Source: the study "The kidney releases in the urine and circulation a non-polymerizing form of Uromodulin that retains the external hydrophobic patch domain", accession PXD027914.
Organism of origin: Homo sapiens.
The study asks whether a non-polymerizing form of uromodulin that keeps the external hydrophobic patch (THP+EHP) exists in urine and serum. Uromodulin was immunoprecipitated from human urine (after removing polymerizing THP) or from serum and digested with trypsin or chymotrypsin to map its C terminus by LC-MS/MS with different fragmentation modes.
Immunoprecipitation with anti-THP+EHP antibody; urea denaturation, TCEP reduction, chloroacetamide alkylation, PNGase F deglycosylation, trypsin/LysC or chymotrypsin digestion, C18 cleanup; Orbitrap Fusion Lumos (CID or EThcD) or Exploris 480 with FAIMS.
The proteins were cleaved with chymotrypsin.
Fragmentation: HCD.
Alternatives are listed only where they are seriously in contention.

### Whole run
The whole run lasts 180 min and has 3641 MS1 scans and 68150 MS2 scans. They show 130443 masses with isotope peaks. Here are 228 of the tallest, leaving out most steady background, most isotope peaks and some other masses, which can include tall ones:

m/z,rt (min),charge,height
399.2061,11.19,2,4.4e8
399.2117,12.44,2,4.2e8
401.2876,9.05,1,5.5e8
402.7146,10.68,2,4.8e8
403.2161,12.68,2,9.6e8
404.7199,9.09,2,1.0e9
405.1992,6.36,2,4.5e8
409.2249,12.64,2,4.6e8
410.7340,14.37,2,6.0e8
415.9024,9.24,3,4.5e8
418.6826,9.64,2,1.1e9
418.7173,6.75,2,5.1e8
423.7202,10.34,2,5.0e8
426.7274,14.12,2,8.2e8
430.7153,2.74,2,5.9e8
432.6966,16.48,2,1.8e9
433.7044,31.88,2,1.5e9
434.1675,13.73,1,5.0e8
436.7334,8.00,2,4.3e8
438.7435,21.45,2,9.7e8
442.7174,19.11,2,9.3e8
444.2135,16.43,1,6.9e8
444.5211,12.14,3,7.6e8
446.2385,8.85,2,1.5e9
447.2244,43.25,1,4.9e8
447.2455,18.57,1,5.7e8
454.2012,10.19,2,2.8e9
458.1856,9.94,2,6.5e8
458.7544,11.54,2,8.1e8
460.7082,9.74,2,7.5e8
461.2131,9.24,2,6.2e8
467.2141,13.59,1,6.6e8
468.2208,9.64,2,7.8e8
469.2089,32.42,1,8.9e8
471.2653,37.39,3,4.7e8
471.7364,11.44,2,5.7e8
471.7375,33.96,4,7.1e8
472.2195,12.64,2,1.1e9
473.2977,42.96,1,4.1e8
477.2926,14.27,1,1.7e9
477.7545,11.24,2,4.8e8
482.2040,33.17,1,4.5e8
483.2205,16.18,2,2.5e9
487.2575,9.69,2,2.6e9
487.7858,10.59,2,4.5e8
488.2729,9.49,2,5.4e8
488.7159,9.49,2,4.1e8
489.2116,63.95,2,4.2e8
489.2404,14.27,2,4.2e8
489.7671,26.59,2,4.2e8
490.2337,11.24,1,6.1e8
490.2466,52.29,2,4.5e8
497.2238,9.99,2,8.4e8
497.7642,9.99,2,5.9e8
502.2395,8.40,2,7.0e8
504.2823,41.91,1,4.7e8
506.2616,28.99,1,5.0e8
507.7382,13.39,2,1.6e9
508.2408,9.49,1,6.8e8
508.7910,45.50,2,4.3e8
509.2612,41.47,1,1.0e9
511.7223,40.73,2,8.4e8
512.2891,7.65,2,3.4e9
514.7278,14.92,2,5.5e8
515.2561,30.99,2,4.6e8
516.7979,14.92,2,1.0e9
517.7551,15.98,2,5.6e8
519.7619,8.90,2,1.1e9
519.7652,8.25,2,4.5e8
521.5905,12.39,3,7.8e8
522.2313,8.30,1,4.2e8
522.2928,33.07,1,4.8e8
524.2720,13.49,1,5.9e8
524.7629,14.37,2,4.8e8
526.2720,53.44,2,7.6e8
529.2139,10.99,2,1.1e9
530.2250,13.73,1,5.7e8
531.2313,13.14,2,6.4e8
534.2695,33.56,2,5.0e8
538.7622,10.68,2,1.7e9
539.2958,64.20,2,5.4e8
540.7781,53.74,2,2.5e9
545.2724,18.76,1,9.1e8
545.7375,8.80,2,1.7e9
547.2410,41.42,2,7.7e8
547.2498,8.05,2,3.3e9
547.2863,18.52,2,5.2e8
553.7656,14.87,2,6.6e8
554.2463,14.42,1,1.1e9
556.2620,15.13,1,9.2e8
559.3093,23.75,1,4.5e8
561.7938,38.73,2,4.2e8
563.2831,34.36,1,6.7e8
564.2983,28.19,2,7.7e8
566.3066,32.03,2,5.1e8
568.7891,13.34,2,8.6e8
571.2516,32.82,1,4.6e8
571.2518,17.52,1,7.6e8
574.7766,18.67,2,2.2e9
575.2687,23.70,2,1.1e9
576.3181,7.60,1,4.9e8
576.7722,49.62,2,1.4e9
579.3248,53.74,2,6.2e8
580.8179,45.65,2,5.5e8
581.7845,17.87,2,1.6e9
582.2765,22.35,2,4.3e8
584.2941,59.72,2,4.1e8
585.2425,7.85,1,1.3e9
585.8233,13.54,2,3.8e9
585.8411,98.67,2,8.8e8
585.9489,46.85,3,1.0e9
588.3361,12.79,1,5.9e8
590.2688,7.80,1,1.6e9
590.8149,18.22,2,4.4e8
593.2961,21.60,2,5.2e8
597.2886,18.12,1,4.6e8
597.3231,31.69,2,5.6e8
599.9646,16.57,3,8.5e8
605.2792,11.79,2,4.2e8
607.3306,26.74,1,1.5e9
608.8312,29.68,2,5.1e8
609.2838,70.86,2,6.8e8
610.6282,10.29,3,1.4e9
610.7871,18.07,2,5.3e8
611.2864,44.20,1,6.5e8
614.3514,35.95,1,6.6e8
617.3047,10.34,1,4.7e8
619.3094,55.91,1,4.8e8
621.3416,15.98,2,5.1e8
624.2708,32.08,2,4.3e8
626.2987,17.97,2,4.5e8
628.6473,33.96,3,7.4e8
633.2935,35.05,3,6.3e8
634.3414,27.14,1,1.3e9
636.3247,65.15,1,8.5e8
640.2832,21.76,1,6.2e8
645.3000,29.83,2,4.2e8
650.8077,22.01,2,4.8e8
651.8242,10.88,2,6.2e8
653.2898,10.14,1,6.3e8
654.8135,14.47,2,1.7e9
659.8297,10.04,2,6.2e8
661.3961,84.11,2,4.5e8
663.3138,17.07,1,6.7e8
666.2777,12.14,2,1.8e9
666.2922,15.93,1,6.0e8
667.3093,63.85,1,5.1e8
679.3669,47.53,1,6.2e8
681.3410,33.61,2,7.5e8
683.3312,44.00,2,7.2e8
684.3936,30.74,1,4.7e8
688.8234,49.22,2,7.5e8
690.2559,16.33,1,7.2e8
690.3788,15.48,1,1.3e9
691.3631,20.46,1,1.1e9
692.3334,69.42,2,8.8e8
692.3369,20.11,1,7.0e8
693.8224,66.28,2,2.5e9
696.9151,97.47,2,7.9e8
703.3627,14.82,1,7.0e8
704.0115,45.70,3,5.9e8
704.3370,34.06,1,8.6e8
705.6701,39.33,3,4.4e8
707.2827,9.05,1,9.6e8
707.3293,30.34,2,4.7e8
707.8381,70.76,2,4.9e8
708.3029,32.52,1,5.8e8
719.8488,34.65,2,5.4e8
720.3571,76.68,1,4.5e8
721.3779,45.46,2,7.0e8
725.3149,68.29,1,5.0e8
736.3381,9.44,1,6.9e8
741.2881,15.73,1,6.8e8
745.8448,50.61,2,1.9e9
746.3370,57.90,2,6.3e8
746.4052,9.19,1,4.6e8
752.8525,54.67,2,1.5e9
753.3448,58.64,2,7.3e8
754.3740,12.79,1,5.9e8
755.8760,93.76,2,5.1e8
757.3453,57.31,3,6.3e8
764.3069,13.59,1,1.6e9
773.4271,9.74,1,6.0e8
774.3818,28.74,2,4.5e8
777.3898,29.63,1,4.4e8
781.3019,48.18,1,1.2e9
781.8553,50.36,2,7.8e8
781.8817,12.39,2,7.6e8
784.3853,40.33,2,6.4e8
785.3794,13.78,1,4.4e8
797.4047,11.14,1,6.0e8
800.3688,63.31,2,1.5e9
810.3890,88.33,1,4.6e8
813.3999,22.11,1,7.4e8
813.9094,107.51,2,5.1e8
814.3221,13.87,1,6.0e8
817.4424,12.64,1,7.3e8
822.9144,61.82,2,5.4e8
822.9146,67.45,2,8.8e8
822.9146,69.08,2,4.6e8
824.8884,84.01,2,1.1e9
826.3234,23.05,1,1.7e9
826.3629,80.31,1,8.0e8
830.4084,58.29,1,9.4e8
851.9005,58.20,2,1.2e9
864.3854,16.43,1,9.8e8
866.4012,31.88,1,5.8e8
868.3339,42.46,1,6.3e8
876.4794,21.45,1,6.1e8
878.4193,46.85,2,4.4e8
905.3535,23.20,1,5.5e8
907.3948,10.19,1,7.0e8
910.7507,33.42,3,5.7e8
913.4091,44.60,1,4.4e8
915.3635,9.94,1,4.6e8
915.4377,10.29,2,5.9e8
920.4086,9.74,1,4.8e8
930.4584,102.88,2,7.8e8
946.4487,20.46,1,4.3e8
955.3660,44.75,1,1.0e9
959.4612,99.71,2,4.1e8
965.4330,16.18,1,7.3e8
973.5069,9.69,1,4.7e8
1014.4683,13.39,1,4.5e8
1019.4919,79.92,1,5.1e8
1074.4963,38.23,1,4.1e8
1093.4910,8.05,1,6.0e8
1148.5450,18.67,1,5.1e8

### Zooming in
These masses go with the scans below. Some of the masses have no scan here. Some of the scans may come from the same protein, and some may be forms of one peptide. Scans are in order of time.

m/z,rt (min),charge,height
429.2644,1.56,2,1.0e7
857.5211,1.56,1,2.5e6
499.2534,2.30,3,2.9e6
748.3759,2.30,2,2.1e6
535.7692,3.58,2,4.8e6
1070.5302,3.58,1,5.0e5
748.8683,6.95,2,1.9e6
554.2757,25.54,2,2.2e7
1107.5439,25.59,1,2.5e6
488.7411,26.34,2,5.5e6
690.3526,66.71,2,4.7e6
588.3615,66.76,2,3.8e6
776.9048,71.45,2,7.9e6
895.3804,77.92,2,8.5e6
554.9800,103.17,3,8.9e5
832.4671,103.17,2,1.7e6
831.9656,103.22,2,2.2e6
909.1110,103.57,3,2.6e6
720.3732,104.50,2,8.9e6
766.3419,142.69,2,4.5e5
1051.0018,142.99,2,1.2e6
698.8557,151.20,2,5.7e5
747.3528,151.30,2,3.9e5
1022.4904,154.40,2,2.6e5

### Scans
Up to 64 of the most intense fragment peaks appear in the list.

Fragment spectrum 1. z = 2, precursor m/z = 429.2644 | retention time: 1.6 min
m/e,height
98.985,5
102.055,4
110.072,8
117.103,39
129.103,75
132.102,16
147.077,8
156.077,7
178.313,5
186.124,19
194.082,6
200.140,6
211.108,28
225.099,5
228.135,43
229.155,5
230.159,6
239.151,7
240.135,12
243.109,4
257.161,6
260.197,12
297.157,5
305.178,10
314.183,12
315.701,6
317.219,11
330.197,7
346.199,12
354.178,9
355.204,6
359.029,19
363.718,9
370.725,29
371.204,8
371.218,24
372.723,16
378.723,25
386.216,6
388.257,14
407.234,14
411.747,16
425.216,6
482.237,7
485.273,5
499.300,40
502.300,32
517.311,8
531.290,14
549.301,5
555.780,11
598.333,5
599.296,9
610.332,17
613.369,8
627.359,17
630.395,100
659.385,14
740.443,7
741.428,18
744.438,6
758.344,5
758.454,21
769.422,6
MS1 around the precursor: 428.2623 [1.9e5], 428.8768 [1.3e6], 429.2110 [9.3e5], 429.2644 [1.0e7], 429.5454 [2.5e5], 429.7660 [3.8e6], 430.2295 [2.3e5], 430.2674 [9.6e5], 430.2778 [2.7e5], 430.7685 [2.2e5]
Fragment ions:
132.102,y1
200.140,a2
211.108,b2-NH3
228.135,b2
243.109,internal NAG
257.161,internal AGK
260.197,y2
314.183,internal KNA
315.701,y6++
317.219,y3
355.204,b7-NH3++
363.718,b7++
371.204,internal QKN
371.218,y7-NH3++
388.257,y4
485.273,y5-NH3
502.300,y5
598.333,b6
613.369,y6-NH3
630.395,y6
741.428,y7-NH3
758.454,y7
Proposed peptide: VQKNAGKL (confidence 0.99)

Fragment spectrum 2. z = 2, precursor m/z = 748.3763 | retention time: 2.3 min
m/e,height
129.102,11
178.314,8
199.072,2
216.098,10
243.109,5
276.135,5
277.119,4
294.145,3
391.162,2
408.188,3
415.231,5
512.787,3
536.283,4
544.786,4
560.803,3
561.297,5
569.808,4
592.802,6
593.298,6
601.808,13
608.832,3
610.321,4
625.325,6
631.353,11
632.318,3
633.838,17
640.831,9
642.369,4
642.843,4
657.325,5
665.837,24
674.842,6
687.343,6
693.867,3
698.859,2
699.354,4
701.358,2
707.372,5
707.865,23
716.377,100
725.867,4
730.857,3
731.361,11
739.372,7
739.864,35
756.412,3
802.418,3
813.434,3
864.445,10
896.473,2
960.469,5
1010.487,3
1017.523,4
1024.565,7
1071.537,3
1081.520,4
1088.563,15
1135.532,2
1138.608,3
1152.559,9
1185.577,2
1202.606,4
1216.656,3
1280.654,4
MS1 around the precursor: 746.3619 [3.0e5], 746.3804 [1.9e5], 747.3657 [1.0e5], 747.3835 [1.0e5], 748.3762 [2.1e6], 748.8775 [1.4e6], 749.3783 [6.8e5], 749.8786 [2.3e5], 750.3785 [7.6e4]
Fragment ions:
199.072,b2-NH3
216.098,b2
243.109,internal NQ
276.135,y2-H2O
277.119,y2-NH3
294.145,y2
391.162,y3-NH3
408.188,y3
415.231,b4
536.283,y4
544.786,b10++
592.802,b11-H2O++
593.298,b11-NH3++
601.808,b11++
608.832,y11-CH4SO++
632.318,y11-NH3++
640.831,y11++
642.369,b6
657.325,b12-NH3++
665.837,b12++
716.377,parent-CH4SO++
739.372,parent-H2O++
739.864,parent-NH3++
756.412,b7
813.434,b8
896.473,b9-CH4SO
960.469,b9
1010.487,y8
1017.523,y9-CH4SO
1024.565,b10-CH4SO
1071.537,b10-NH3
1081.520,y9
1088.563,b10
1135.532,y10-NH3
1138.608,b11-CH4SO
1152.559,y10
1185.577,b11-NH3
1202.606,b11
1216.656,y11-CH4SO
1280.654,y11
Proposed peptide: SQKAARNGM(ox)KNQF (confidence 0.99)

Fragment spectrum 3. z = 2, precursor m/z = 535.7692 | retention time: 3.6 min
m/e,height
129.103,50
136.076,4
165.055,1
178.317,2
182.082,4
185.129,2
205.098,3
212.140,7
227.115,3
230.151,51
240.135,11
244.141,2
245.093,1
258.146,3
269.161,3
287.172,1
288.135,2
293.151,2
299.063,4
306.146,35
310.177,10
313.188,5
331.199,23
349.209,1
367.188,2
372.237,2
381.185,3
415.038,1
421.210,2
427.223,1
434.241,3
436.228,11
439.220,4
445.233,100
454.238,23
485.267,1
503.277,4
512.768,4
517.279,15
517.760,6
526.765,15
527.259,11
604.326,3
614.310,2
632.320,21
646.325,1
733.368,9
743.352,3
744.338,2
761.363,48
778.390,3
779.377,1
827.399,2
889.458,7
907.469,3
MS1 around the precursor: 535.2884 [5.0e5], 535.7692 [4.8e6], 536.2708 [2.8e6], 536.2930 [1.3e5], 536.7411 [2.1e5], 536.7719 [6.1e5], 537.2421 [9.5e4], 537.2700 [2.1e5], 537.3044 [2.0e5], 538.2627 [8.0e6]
Fragment ions:
136.076,imm(Y)
182.082,y1
227.115,b2-NH3
230.151,internal EK-CO
240.135,internal EK-H2O
244.141,b2
258.146,internal EK
293.151,y2-NH3
310.177,y2
372.237,b3
381.185,b6++
421.210,y3-H2O
436.228,b7-H2O++
439.220,y3
445.233,b7++
485.267,b4-H2O
503.277,b4
526.765,parent-H2O++
527.259,parent-NH3++
604.326,a5
614.310,b5-H2O
632.320,b5
733.368,a6
743.352,b6-H2O
744.338,b6-NH3
761.363,b6
827.399,y6
889.458,b7
Proposed peptide: SRKMEEKY (confidence 0.99)

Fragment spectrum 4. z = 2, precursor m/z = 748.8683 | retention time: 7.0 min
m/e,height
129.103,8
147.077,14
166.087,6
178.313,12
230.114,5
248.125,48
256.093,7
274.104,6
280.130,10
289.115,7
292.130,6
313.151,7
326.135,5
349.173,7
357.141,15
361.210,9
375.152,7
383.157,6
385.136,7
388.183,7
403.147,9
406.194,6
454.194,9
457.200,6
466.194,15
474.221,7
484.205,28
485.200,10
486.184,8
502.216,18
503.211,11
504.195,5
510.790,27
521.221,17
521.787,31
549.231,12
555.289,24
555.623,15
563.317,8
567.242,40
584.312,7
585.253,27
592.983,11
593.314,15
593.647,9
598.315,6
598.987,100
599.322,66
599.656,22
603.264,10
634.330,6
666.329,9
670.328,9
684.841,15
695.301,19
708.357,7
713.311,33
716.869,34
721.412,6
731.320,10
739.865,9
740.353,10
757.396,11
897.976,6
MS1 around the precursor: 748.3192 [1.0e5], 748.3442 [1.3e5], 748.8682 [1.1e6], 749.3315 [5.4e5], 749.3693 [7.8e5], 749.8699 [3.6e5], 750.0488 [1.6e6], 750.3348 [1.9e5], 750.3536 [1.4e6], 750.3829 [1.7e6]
Fragment ions: nothing assigned
Proposed peptide: none found

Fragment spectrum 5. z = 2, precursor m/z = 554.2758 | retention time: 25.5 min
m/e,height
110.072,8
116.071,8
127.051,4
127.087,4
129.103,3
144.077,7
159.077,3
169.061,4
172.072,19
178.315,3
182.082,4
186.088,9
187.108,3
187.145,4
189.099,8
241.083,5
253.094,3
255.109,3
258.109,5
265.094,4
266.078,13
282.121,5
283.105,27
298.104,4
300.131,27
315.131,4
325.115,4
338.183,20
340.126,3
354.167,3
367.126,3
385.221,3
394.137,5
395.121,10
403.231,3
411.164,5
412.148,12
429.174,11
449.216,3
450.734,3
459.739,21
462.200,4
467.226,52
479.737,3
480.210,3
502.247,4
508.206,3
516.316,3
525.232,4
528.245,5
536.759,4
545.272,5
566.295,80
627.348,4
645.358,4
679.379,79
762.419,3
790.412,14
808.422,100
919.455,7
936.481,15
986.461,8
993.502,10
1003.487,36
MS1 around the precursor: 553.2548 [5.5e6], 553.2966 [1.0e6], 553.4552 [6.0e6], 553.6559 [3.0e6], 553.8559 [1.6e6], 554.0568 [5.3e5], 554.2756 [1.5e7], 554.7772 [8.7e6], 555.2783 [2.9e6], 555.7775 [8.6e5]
Fragment ions:
144.077,a2
172.072,b2
182.082,y1
186.088,internal GQ
258.109,internal QE
282.121,b3-H2O
283.105,b3-NH3
300.131,b3
315.131,internal GQE
338.183,y2
385.221,internal VER
411.164,b4-H2O
412.148,b4-NH3
429.174,b4
449.216,y3-H2O
459.739,y7-H2O++
467.226,y3
525.232,b5-NH3
545.272,parent-H2O++
566.295,y4
679.379,y5
790.412,y6-H2O
808.422,y6
919.455,y7-NH3
936.481,y7
993.502,y8
Proposed peptide: NGQELVERY (confidence 0.99)

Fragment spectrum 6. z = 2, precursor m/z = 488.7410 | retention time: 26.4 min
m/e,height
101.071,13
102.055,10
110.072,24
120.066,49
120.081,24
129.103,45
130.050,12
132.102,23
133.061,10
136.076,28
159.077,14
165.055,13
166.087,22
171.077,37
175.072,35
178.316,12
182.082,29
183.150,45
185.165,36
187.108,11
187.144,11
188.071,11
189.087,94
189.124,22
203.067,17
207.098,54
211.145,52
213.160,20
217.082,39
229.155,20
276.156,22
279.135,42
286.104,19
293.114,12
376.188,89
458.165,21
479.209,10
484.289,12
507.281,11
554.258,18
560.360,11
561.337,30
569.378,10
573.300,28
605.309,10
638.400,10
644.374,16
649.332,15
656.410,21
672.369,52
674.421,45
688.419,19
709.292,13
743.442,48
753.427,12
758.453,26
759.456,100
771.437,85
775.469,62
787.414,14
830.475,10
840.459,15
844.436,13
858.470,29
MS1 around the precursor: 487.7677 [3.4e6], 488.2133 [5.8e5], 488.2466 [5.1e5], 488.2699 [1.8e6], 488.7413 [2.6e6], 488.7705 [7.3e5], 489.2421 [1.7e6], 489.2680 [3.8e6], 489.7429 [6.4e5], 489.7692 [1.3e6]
Fragment ions:
101.071,imm(Q)
110.072,imm(H)
136.076,imm(Y)
182.082,y1
187.144,a2
293.114,y2-NH3
554.258,b5
649.332,b6-H2O
Proposed peptide: TIHDSIQY (confidence 0.25)

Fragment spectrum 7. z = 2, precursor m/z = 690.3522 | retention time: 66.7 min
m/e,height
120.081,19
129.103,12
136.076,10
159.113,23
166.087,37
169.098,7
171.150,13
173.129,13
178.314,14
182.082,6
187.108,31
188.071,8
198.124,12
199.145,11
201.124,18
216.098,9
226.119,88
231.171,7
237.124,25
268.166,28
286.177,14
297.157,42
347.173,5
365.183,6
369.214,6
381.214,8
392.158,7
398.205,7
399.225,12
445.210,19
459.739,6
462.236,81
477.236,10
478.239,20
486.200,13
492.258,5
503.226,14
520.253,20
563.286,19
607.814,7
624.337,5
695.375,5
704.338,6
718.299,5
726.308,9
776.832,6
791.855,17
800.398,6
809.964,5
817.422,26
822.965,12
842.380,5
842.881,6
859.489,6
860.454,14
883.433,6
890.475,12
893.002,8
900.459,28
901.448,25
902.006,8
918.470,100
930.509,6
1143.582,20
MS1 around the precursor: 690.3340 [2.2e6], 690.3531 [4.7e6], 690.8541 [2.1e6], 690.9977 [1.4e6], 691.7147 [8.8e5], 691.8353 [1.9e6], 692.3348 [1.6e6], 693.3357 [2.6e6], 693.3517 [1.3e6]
Fragment ions:
120.081,imm(F)
136.076,imm(Y)
166.087,y1
173.129,internal SL-CO
201.124,internal SL
226.119,b2-NH3
237.124,y2
297.157,internal PQA
347.173,y3-H2O
365.183,y3
392.158,internal NNY
398.205,internal TPQA
399.225,internal PSLT
445.210,y4-NH3
459.739,b8++
462.236,y4
492.258,a4
503.226,b4-NH3
520.253,b4
563.286,y5
607.814,b11++
624.337,internal PSLTPQ
704.338,b6
800.398,b7-NH3
817.422,b7
860.454,y8
890.475,a8
900.459,b8-H2O
901.448,b8-NH3
918.470,b8
1143.582,b10
Proposed peptide: KNNYPSLTPQAF (confidence 0.99)

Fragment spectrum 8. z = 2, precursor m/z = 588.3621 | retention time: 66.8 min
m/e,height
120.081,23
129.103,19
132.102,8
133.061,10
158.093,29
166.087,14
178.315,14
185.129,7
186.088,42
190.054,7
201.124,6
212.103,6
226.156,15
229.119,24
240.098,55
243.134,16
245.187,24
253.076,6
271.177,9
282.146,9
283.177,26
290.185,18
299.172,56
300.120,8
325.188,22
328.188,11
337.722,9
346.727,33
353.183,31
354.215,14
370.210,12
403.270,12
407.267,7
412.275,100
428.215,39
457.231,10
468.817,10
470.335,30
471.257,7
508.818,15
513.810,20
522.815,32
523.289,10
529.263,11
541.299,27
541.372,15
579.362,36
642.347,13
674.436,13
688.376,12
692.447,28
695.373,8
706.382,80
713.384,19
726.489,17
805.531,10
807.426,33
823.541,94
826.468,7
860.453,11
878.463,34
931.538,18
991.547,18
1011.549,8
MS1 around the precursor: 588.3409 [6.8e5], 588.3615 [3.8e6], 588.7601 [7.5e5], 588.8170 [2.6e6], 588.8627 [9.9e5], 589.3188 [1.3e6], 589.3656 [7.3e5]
Fragment ions:
132.102,y1
212.103,a2
226.156,internal PK
240.098,b2
245.187,y2
283.177,internal PGK
325.188,a3
353.183,b3
354.215,internal PGKA
412.275,y8++
468.817,y9++
470.335,y4
513.810,b10-H2O++
522.815,b10++
541.372,y5
579.362,parent-H2O++
688.376,b7-H2O
726.489,y7
823.541,y8
931.538,b9
Proposed peptide: (pyro)-QQLPGKAPKLL (confidence 0.99)
Probable second peptide in the scan: NALATPSDKLF [z=2] - y1 166.087, b2 186.088, b3 299.172, b4 370.210, y3 407.267, b5 471.257, y6 706.382, y7 807.426, y8 878.463, y9 991.547, b10 1011.549

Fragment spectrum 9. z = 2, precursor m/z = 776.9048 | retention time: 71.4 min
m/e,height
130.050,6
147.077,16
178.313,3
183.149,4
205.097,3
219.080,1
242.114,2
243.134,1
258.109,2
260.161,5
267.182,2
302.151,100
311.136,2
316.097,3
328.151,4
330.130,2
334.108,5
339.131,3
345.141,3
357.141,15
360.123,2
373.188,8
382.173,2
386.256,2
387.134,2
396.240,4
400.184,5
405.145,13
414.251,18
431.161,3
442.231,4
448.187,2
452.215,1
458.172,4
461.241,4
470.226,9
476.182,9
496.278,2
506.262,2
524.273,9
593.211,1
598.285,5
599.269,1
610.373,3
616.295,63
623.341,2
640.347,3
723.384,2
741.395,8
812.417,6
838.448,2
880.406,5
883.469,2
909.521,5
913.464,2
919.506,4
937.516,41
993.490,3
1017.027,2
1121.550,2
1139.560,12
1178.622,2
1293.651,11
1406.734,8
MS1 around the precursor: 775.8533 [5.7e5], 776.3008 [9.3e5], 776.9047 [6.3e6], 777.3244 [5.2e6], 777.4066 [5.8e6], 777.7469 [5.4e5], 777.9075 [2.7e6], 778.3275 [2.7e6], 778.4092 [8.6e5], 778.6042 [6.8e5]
Fragment ions:
130.050,y1-NH3
147.077,y1
242.114,internal PGS
243.134,y2-NH3
260.161,y2
328.151,internal PET
357.141,internal PGSD
386.256,a3
396.240,b3-H2O
414.251,b3
470.226,internal PGSDL
524.273,internal PETPV
598.285,y6-H2O
599.269,y6-NH3
616.295,y6
640.347,b5
723.384,b6-H2O
741.395,b6
812.417,y8
838.448,b7
909.521,a8
913.464,y9
919.506,b8-H2O
937.516,b8
1121.550,y11-H2O
1139.560,y11
1178.622,b11
1293.651,b12
1406.734,b13
Proposed peptide: KWVPETPVPGSDLQ (confidence 0.99)

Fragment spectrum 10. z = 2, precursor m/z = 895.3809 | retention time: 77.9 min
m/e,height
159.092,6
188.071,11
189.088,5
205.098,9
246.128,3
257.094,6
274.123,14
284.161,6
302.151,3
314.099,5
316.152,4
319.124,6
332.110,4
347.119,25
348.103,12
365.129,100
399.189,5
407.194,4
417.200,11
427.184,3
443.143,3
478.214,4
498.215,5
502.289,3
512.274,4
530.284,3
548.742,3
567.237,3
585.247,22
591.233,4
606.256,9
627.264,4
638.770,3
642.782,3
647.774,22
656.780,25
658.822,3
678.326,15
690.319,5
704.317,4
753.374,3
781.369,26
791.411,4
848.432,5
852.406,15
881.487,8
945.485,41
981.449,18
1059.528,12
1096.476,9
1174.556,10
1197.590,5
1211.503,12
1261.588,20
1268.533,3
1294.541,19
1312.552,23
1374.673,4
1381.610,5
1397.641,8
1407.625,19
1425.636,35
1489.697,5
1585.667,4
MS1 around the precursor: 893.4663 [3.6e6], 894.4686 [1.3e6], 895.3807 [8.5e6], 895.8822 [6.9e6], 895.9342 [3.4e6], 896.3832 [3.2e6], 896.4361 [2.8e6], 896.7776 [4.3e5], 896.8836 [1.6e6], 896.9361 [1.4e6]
Fragment ions:
159.092,imm(W)
205.098,y1
246.128,a2
274.123,b2
284.161,internal SPV
314.099,internal N(deam)DT-H2O
332.110,internal N(deam)DT
347.119,y2-H2O
365.129,y2
478.214,y3
498.215,b4
548.742,b10++
567.237,b5-H2O
585.247,b5
606.256,b11++
627.264,internal PVAEN(deam)D
647.774,b12-H2O++
656.780,b12++
704.317,b13-H2O++
753.374,a7
781.369,b7
852.406,b8
981.449,b9
1096.476,b10
1211.503,b11
1294.541,b12-H2O
1312.552,b12
1397.641,a13
1407.625,b13-H2O
1425.636,b13
1585.667,b14
Proposed peptide: IC(cam)SHSPVAEN(deam)DTLC(cam)W (confidence 0.99)

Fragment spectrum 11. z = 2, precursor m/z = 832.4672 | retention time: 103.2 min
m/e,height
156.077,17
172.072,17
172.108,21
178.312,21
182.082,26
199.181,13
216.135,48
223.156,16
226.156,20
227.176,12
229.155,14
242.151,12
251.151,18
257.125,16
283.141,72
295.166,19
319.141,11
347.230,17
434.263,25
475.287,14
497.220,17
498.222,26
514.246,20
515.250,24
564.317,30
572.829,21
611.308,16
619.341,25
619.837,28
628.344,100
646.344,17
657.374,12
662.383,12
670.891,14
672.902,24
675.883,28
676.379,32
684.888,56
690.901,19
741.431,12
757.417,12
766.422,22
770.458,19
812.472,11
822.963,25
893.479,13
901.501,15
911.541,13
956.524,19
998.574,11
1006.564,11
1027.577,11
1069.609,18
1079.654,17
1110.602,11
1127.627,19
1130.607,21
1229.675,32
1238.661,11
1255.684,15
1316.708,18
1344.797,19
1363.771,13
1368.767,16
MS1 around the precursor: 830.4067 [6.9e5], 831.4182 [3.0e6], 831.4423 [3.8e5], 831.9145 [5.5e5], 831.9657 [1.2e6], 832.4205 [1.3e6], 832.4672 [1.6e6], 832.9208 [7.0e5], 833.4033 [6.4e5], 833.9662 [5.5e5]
Fragment ions:
172.072,b2
319.141,b3
347.230,y3
434.263,y4
657.374,b6
672.902,y12++
757.417,b14-H2O++
766.422,b14++
770.458,b7
822.963,parent-H2O++
893.479,y8
901.501,b8
1006.564,y9
1130.607,b10
1229.675,b11
1316.708,b12
1344.797,y12
Proposed peptide: GNFPKLIMTQVSKSL via the M+1 peak (confidence 0.99)

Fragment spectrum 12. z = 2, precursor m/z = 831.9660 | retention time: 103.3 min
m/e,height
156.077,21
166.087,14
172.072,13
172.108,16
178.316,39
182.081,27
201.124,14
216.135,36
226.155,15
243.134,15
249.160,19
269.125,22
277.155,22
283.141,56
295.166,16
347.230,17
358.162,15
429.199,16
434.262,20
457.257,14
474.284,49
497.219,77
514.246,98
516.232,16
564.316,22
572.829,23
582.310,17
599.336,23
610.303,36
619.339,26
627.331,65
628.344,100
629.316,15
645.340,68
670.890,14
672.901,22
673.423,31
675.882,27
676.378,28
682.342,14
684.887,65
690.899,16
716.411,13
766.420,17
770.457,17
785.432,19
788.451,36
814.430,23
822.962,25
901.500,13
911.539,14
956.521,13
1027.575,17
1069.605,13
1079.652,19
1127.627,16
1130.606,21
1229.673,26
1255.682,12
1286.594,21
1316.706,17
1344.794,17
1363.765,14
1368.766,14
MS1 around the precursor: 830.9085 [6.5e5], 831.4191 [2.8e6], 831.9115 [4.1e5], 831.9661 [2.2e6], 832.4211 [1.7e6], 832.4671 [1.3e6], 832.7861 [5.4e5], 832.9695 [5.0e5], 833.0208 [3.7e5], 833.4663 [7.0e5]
Fragment ions:
172.072,b2
201.124,y2-H2O
347.230,y3
434.262,y4
672.901,y12++
766.420,b14++
770.457,b7
822.962,parent-H2O++
901.500,b8
1130.606,b10
1229.673,b11
1316.706,b12
1344.794,y12
Proposed peptide: GNFPKLIMTQVSKSL (confidence 0.90)

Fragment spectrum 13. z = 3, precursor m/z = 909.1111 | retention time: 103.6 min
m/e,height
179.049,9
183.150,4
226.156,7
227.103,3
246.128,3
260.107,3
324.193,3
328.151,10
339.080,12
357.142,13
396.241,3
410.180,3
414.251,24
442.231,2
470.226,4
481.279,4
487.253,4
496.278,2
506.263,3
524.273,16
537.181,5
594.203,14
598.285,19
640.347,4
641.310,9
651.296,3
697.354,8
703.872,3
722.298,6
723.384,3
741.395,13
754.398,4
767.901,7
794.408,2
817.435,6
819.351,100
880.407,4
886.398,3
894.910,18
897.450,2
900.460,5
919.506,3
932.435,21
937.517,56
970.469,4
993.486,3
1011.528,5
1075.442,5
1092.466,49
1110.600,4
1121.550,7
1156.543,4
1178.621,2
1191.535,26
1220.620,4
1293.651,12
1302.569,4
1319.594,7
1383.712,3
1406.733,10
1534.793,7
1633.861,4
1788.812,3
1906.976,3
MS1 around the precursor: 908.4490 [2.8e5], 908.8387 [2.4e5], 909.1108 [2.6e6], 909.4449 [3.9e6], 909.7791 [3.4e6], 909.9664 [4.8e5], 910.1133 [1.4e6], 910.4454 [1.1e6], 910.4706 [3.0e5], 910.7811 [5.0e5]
Against scan 9, the neutral mass is about 1172.52 Da heavier. Shared peaks include scan 9's b3, b5, b6, b8, b11, b12 and b13. Shifted by that mass: scan 9's y1 to 1319.594 (y11 here), y6 to 1788.812 (y16 here).
Fragment ions:
179.049,y1
226.156,internal PK
227.103,internal PE
260.107,internal VC(cam)
328.151,internal PET
339.080,y2
357.142,internal PGSD
396.241,b3-H2O
410.180,y7++
414.251,b3
470.226,internal PGSDL
481.279,internal PKGPT
524.273,internal PETPV
537.181,y4
594.203,y5
598.285,internal PGSDLQ
640.347,b5
641.310,internal PKGPTC(cam)
651.296,y11-H2O++
703.872,b13++
722.298,y6
723.384,b6-H2O
741.395,b6
767.901,b14++
817.435,b15++
819.351,y7
886.398,y16-NH3++
894.910,y16++
897.450,b16++
919.506,b8-H2O
932.435,y8
937.517,b8
1075.442,y9-NH3
1092.466,y9
1156.543,y21++
1178.621,b11
1191.535,y10
1293.651,b12
1302.569,y11-NH3
1319.594,y11
1406.733,b13
1534.793,b14
1633.861,b15
1788.812,y16
1906.976,b17
Proposed peptide: KWVPETPVPGSDLQVC(cam)LPKGPTC(cam)C(cam) (confidence 0.99)

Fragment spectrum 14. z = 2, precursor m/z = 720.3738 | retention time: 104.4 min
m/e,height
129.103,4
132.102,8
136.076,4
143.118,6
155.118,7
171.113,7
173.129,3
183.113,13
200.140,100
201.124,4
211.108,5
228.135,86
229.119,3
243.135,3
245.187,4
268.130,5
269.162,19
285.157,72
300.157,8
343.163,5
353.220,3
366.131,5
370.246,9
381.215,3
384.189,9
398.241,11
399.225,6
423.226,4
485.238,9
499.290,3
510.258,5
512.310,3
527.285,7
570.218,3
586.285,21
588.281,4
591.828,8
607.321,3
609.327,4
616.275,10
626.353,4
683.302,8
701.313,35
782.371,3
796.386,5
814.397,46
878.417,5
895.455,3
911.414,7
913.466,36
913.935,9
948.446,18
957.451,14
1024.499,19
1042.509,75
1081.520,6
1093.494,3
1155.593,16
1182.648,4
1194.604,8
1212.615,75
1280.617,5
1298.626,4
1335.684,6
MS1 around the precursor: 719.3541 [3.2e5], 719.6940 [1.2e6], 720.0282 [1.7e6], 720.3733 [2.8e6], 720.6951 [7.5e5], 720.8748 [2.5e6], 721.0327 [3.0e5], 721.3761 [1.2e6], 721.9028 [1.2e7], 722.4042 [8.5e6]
Fragment ions:
132.102,y1
143.118,internal LG-CO
171.113,internal LG
200.140,a2
201.124,internal EV-CO
211.108,b2-NH3
228.135,b2
229.119,internal EV
243.135,internal IE
268.130,b3-NH3
269.162,y2
285.157,b3
300.157,internal GIE
370.246,a4
381.215,b4-NH3
384.189,y3
398.241,b4
399.225,internal GIEV
485.238,y4
499.290,a5
510.258,b5-NH3
527.285,b5
586.285,y5
609.327,b6-NH3
626.353,b6
683.302,y6-H2O
701.313,y6
796.386,y7-H2O
814.397,y7
895.455,y8-H2O
913.466,y8
1024.499,y9-H2O
1042.509,y9
1155.593,y10
1194.604,y11-H2O
1212.615,y11
Proposed peptide: NLGIEVIN(deam)TTDHL (confidence 0.99)

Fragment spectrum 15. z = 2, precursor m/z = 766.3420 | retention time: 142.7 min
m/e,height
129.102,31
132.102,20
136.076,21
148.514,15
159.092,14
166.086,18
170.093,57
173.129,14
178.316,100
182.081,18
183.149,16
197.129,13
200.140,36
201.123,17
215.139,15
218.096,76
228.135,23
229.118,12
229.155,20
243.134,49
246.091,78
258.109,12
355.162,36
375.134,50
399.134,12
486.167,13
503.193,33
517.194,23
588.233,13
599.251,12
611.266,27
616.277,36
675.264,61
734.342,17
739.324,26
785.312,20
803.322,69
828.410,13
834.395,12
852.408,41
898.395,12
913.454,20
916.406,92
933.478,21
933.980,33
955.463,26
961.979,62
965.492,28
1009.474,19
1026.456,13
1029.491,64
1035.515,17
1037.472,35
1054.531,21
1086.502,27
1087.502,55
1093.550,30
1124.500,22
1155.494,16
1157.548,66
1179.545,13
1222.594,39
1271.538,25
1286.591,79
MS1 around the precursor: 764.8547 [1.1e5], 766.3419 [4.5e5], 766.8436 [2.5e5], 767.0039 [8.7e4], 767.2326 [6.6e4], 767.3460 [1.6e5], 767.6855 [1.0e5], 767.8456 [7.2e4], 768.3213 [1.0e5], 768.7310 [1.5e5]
Fragment ions: nothing assigned
Proposed peptide: unidentified

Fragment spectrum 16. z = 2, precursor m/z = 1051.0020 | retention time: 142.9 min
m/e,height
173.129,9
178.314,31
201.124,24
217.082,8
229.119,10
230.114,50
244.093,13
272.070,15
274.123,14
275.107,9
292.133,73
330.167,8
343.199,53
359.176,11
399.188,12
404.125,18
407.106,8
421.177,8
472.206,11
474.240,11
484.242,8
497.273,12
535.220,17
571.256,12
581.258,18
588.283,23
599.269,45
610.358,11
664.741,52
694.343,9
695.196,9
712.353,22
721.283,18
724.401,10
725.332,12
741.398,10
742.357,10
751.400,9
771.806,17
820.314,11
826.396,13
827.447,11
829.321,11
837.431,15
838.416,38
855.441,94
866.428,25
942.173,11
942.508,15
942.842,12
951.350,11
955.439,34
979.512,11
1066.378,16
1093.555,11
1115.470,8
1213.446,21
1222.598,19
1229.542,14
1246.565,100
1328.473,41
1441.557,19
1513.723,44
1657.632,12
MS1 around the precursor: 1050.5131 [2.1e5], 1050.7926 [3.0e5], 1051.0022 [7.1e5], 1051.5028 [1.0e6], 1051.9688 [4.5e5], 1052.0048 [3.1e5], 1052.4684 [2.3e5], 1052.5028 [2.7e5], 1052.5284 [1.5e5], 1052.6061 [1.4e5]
Fragment ions:
201.124,internal LD-CO
229.119,internal LD
230.114,b2
244.093,internal NE
274.123,y2-H2O
292.133,y2
343.199,b3
359.176,internal LMN
404.125,internal NEC(cam)
421.177,y3
472.206,internal DINE
474.240,b4
484.242,internal PDSAL
535.220,y4
571.256,b5-NH3
588.283,b5
599.269,internal PDSALD
725.332,b7-NH3
742.357,b7
827.447,a8
837.431,b8-H2O
838.416,b8-NH3
855.441,b8
1229.542,y11-NH3
1246.565,y11
1513.723,y14
Proposed peptide: TQLMNPGLPDSALDINEC(cam)L (confidence 0.99)

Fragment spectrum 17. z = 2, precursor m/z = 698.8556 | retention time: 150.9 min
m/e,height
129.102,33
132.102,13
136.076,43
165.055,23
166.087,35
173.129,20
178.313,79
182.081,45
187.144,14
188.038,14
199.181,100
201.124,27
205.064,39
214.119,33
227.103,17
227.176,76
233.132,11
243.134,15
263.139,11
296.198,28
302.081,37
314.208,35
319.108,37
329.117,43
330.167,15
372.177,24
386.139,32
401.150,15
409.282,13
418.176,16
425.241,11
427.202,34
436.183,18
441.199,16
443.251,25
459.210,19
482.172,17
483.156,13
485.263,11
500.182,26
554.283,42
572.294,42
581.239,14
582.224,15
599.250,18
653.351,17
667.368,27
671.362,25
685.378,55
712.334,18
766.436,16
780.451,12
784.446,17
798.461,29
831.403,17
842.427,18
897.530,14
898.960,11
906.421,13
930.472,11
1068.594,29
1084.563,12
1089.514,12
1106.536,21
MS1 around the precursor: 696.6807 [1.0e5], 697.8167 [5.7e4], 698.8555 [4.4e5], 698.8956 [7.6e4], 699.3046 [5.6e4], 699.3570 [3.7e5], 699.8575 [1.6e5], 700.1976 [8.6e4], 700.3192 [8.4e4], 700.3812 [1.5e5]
Fragment ions:
136.076,imm(Y)
173.129,internal LS-CO
182.081,y1
199.181,a2
201.124,internal LS
205.064,internal GM(ox)
214.119,internal VN
227.176,b2
243.134,internal LE
296.198,b3-H2O
314.208,b3
319.108,internal NGM(ox)
329.117,y2
330.167,internal SLE
372.177,internal LEE
386.139,y3
409.282,b4-H2O
418.176,internal VNGM(ox)
436.183,y4-CH4SO
443.251,internal LSLE
459.210,internal SLEE
482.172,y4-H2O
483.156,y4-NH3
485.263,internal LEEL
500.182,y4
582.224,y5-NH3
599.250,y5
667.368,b6-H2O
685.378,b6
712.334,y6
780.451,b7-H2O
798.461,b7
897.530,b8
906.421,y8-CH4SO
1068.594,b10
1106.536,y10-CH4SO
Proposed peptide: ILSLEELVNGM(ox)Y (confidence 0.99)

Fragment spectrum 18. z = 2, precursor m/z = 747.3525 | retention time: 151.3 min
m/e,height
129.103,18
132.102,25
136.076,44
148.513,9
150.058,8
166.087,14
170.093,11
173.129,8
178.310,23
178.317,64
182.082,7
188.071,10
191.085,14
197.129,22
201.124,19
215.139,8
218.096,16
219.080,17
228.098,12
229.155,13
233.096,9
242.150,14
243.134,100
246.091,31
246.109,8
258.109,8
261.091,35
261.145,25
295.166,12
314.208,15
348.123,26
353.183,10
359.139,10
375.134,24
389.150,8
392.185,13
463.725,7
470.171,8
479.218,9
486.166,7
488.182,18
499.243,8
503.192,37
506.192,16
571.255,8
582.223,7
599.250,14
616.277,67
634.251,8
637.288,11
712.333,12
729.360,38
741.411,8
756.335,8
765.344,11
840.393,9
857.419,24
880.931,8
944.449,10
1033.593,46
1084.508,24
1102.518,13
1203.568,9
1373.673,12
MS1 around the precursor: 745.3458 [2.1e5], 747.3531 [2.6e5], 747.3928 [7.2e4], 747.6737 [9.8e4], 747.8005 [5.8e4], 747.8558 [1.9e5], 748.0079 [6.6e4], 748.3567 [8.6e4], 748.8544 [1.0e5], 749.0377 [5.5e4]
Fragment ions:
132.102,y1
191.085,internal SM-CO
218.096,a2
219.080,internal SM
228.098,internal SAS-H2O
233.096,internal ME-CO
242.150,internal QL
243.134,y2-H2O
246.091,b2
246.109,internal SAS
258.109,internal EQ
261.091,internal ME
261.145,y2
348.123,internal SME
375.134,b3
389.150,internal MEQ
392.185,y3
479.218,y4
486.166,b4-NH3
503.192,b4
599.250,b5-NH3
616.277,b5
637.288,y6
712.333,b6-NH3
729.360,b6
765.344,y7
840.393,b7-NH3
857.419,b7
944.449,b8
1084.508,b10-H2O
1102.518,b10
Proposed peptide: NMEQLLQSASMEL (confidence 0.99)

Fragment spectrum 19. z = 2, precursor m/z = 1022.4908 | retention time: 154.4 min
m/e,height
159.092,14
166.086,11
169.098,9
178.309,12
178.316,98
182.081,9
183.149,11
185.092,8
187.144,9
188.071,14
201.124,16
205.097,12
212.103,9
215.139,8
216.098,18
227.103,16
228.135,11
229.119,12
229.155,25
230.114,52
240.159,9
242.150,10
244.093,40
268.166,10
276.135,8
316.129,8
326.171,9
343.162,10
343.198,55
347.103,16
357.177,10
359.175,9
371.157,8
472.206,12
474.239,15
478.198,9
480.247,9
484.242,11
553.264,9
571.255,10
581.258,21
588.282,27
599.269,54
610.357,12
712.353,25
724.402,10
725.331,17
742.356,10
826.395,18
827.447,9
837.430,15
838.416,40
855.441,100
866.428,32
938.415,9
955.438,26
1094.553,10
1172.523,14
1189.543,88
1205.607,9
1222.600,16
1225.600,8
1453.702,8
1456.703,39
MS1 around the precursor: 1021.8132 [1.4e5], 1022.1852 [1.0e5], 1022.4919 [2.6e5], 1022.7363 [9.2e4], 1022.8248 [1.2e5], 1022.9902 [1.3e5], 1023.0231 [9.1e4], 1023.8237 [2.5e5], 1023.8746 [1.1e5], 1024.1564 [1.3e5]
Against scan 16, this peptide measures about 57.02 Da lighter. Recurring here: that scan's b2, b3, b4, b5, b7 and b8. Shifted by that mass: that scan's y4 to 478.198, y11 to 1189.543, y14 to 1456.703.
Fragment ions:
201.124,internal LD-CO
212.103,b2-H2O
216.098,internal NE-CO
228.135,internal IN
229.119,internal LD
230.114,b2
242.150,internal QL
244.093,internal NE
268.166,internal PGL
326.171,b3-NH3
343.162,internal DIN
343.198,b3
347.103,internal NEC
357.177,internal INE
359.175,internal LMN
371.157,internal PDSA
472.206,internal DINE
474.239,b4
478.198,y4
480.247,internal PGLPD
484.242,internal PDSAL
571.255,b5-NH3
588.282,b5
599.269,internal PDSALD
725.331,b7-NH3
742.356,b7
827.447,a8
837.430,b8-H2O
838.416,b8-NH3
855.441,b8
1172.523,y11-NH3
1189.543,y11
1225.600,b12
1453.702,b14
1456.703,y14
Proposed peptide: TQLMNPGLPDSALDINECL (confidence 0.99)

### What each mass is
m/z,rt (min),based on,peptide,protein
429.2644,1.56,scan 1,VQKNAGKL,GPC3
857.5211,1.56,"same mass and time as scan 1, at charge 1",VQKNAGKL,GPC3
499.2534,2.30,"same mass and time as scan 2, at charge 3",SQKAARNGM(ox)KNQF,GPC3
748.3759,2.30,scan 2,SQKAARNGM(ox)KNQF,GPC3
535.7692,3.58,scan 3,SRKMEEKY,GPC3
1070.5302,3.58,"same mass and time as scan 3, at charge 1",SRKMEEKY,GPC3
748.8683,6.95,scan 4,not assigned,-
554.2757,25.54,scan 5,NGQELVERY,GPC3
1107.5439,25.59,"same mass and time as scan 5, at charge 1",NGQELVERY,GPC3
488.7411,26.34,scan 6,TIHDSIQY (only a guess),"GPC3, if the peptide is right"
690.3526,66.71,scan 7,KNNYPSLTPQAF,GPC3
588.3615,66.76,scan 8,(pyro)-QQLPGKAPKLL,IGLV1-36
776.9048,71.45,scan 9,KWVPETPVPGSDLQ,GPC3
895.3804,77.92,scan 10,IC(cam)SHSPVAEN(deam)DTLC(cam)W,GPC3
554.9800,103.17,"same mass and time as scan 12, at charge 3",GNFPKLIMTQVSKSL,GPC3
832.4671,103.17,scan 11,GNFPKLIMTQVSKSL via the M+1 peak,GPC3
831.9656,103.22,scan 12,GNFPKLIMTQVSKSL,GPC3
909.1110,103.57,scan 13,KWVPETPVPGSDLQVC(cam)LPKGPTC(cam)C(cam),GPC3
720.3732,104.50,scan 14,NLGIEVIN(deam)TTDHL,GPC3
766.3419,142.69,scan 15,not assigned,-
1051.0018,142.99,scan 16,TQLMNPGLPDSALDINEC(cam)L,GPC3
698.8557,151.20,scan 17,ILSLEELVNGM(ox)Y,GPC3
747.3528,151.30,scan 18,NMEQLLQSASMEL,GPC3
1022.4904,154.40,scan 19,TQLMNPGLPDSALDINECL,GPC3

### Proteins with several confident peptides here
- Scans 1, 2, 3, 5, 7, 9, 10, 11, 12, 13, 14, 16, 17, 18 and 19: 13 peptides of Glypican-3 (GPC3, P51654). These scans cover residues 50-81, 88-100, 131-142, 180-198, 209-223, 234-246, 300-311, 334-341 and 409-445 of its 580 residues. Scan 6 may belong here too.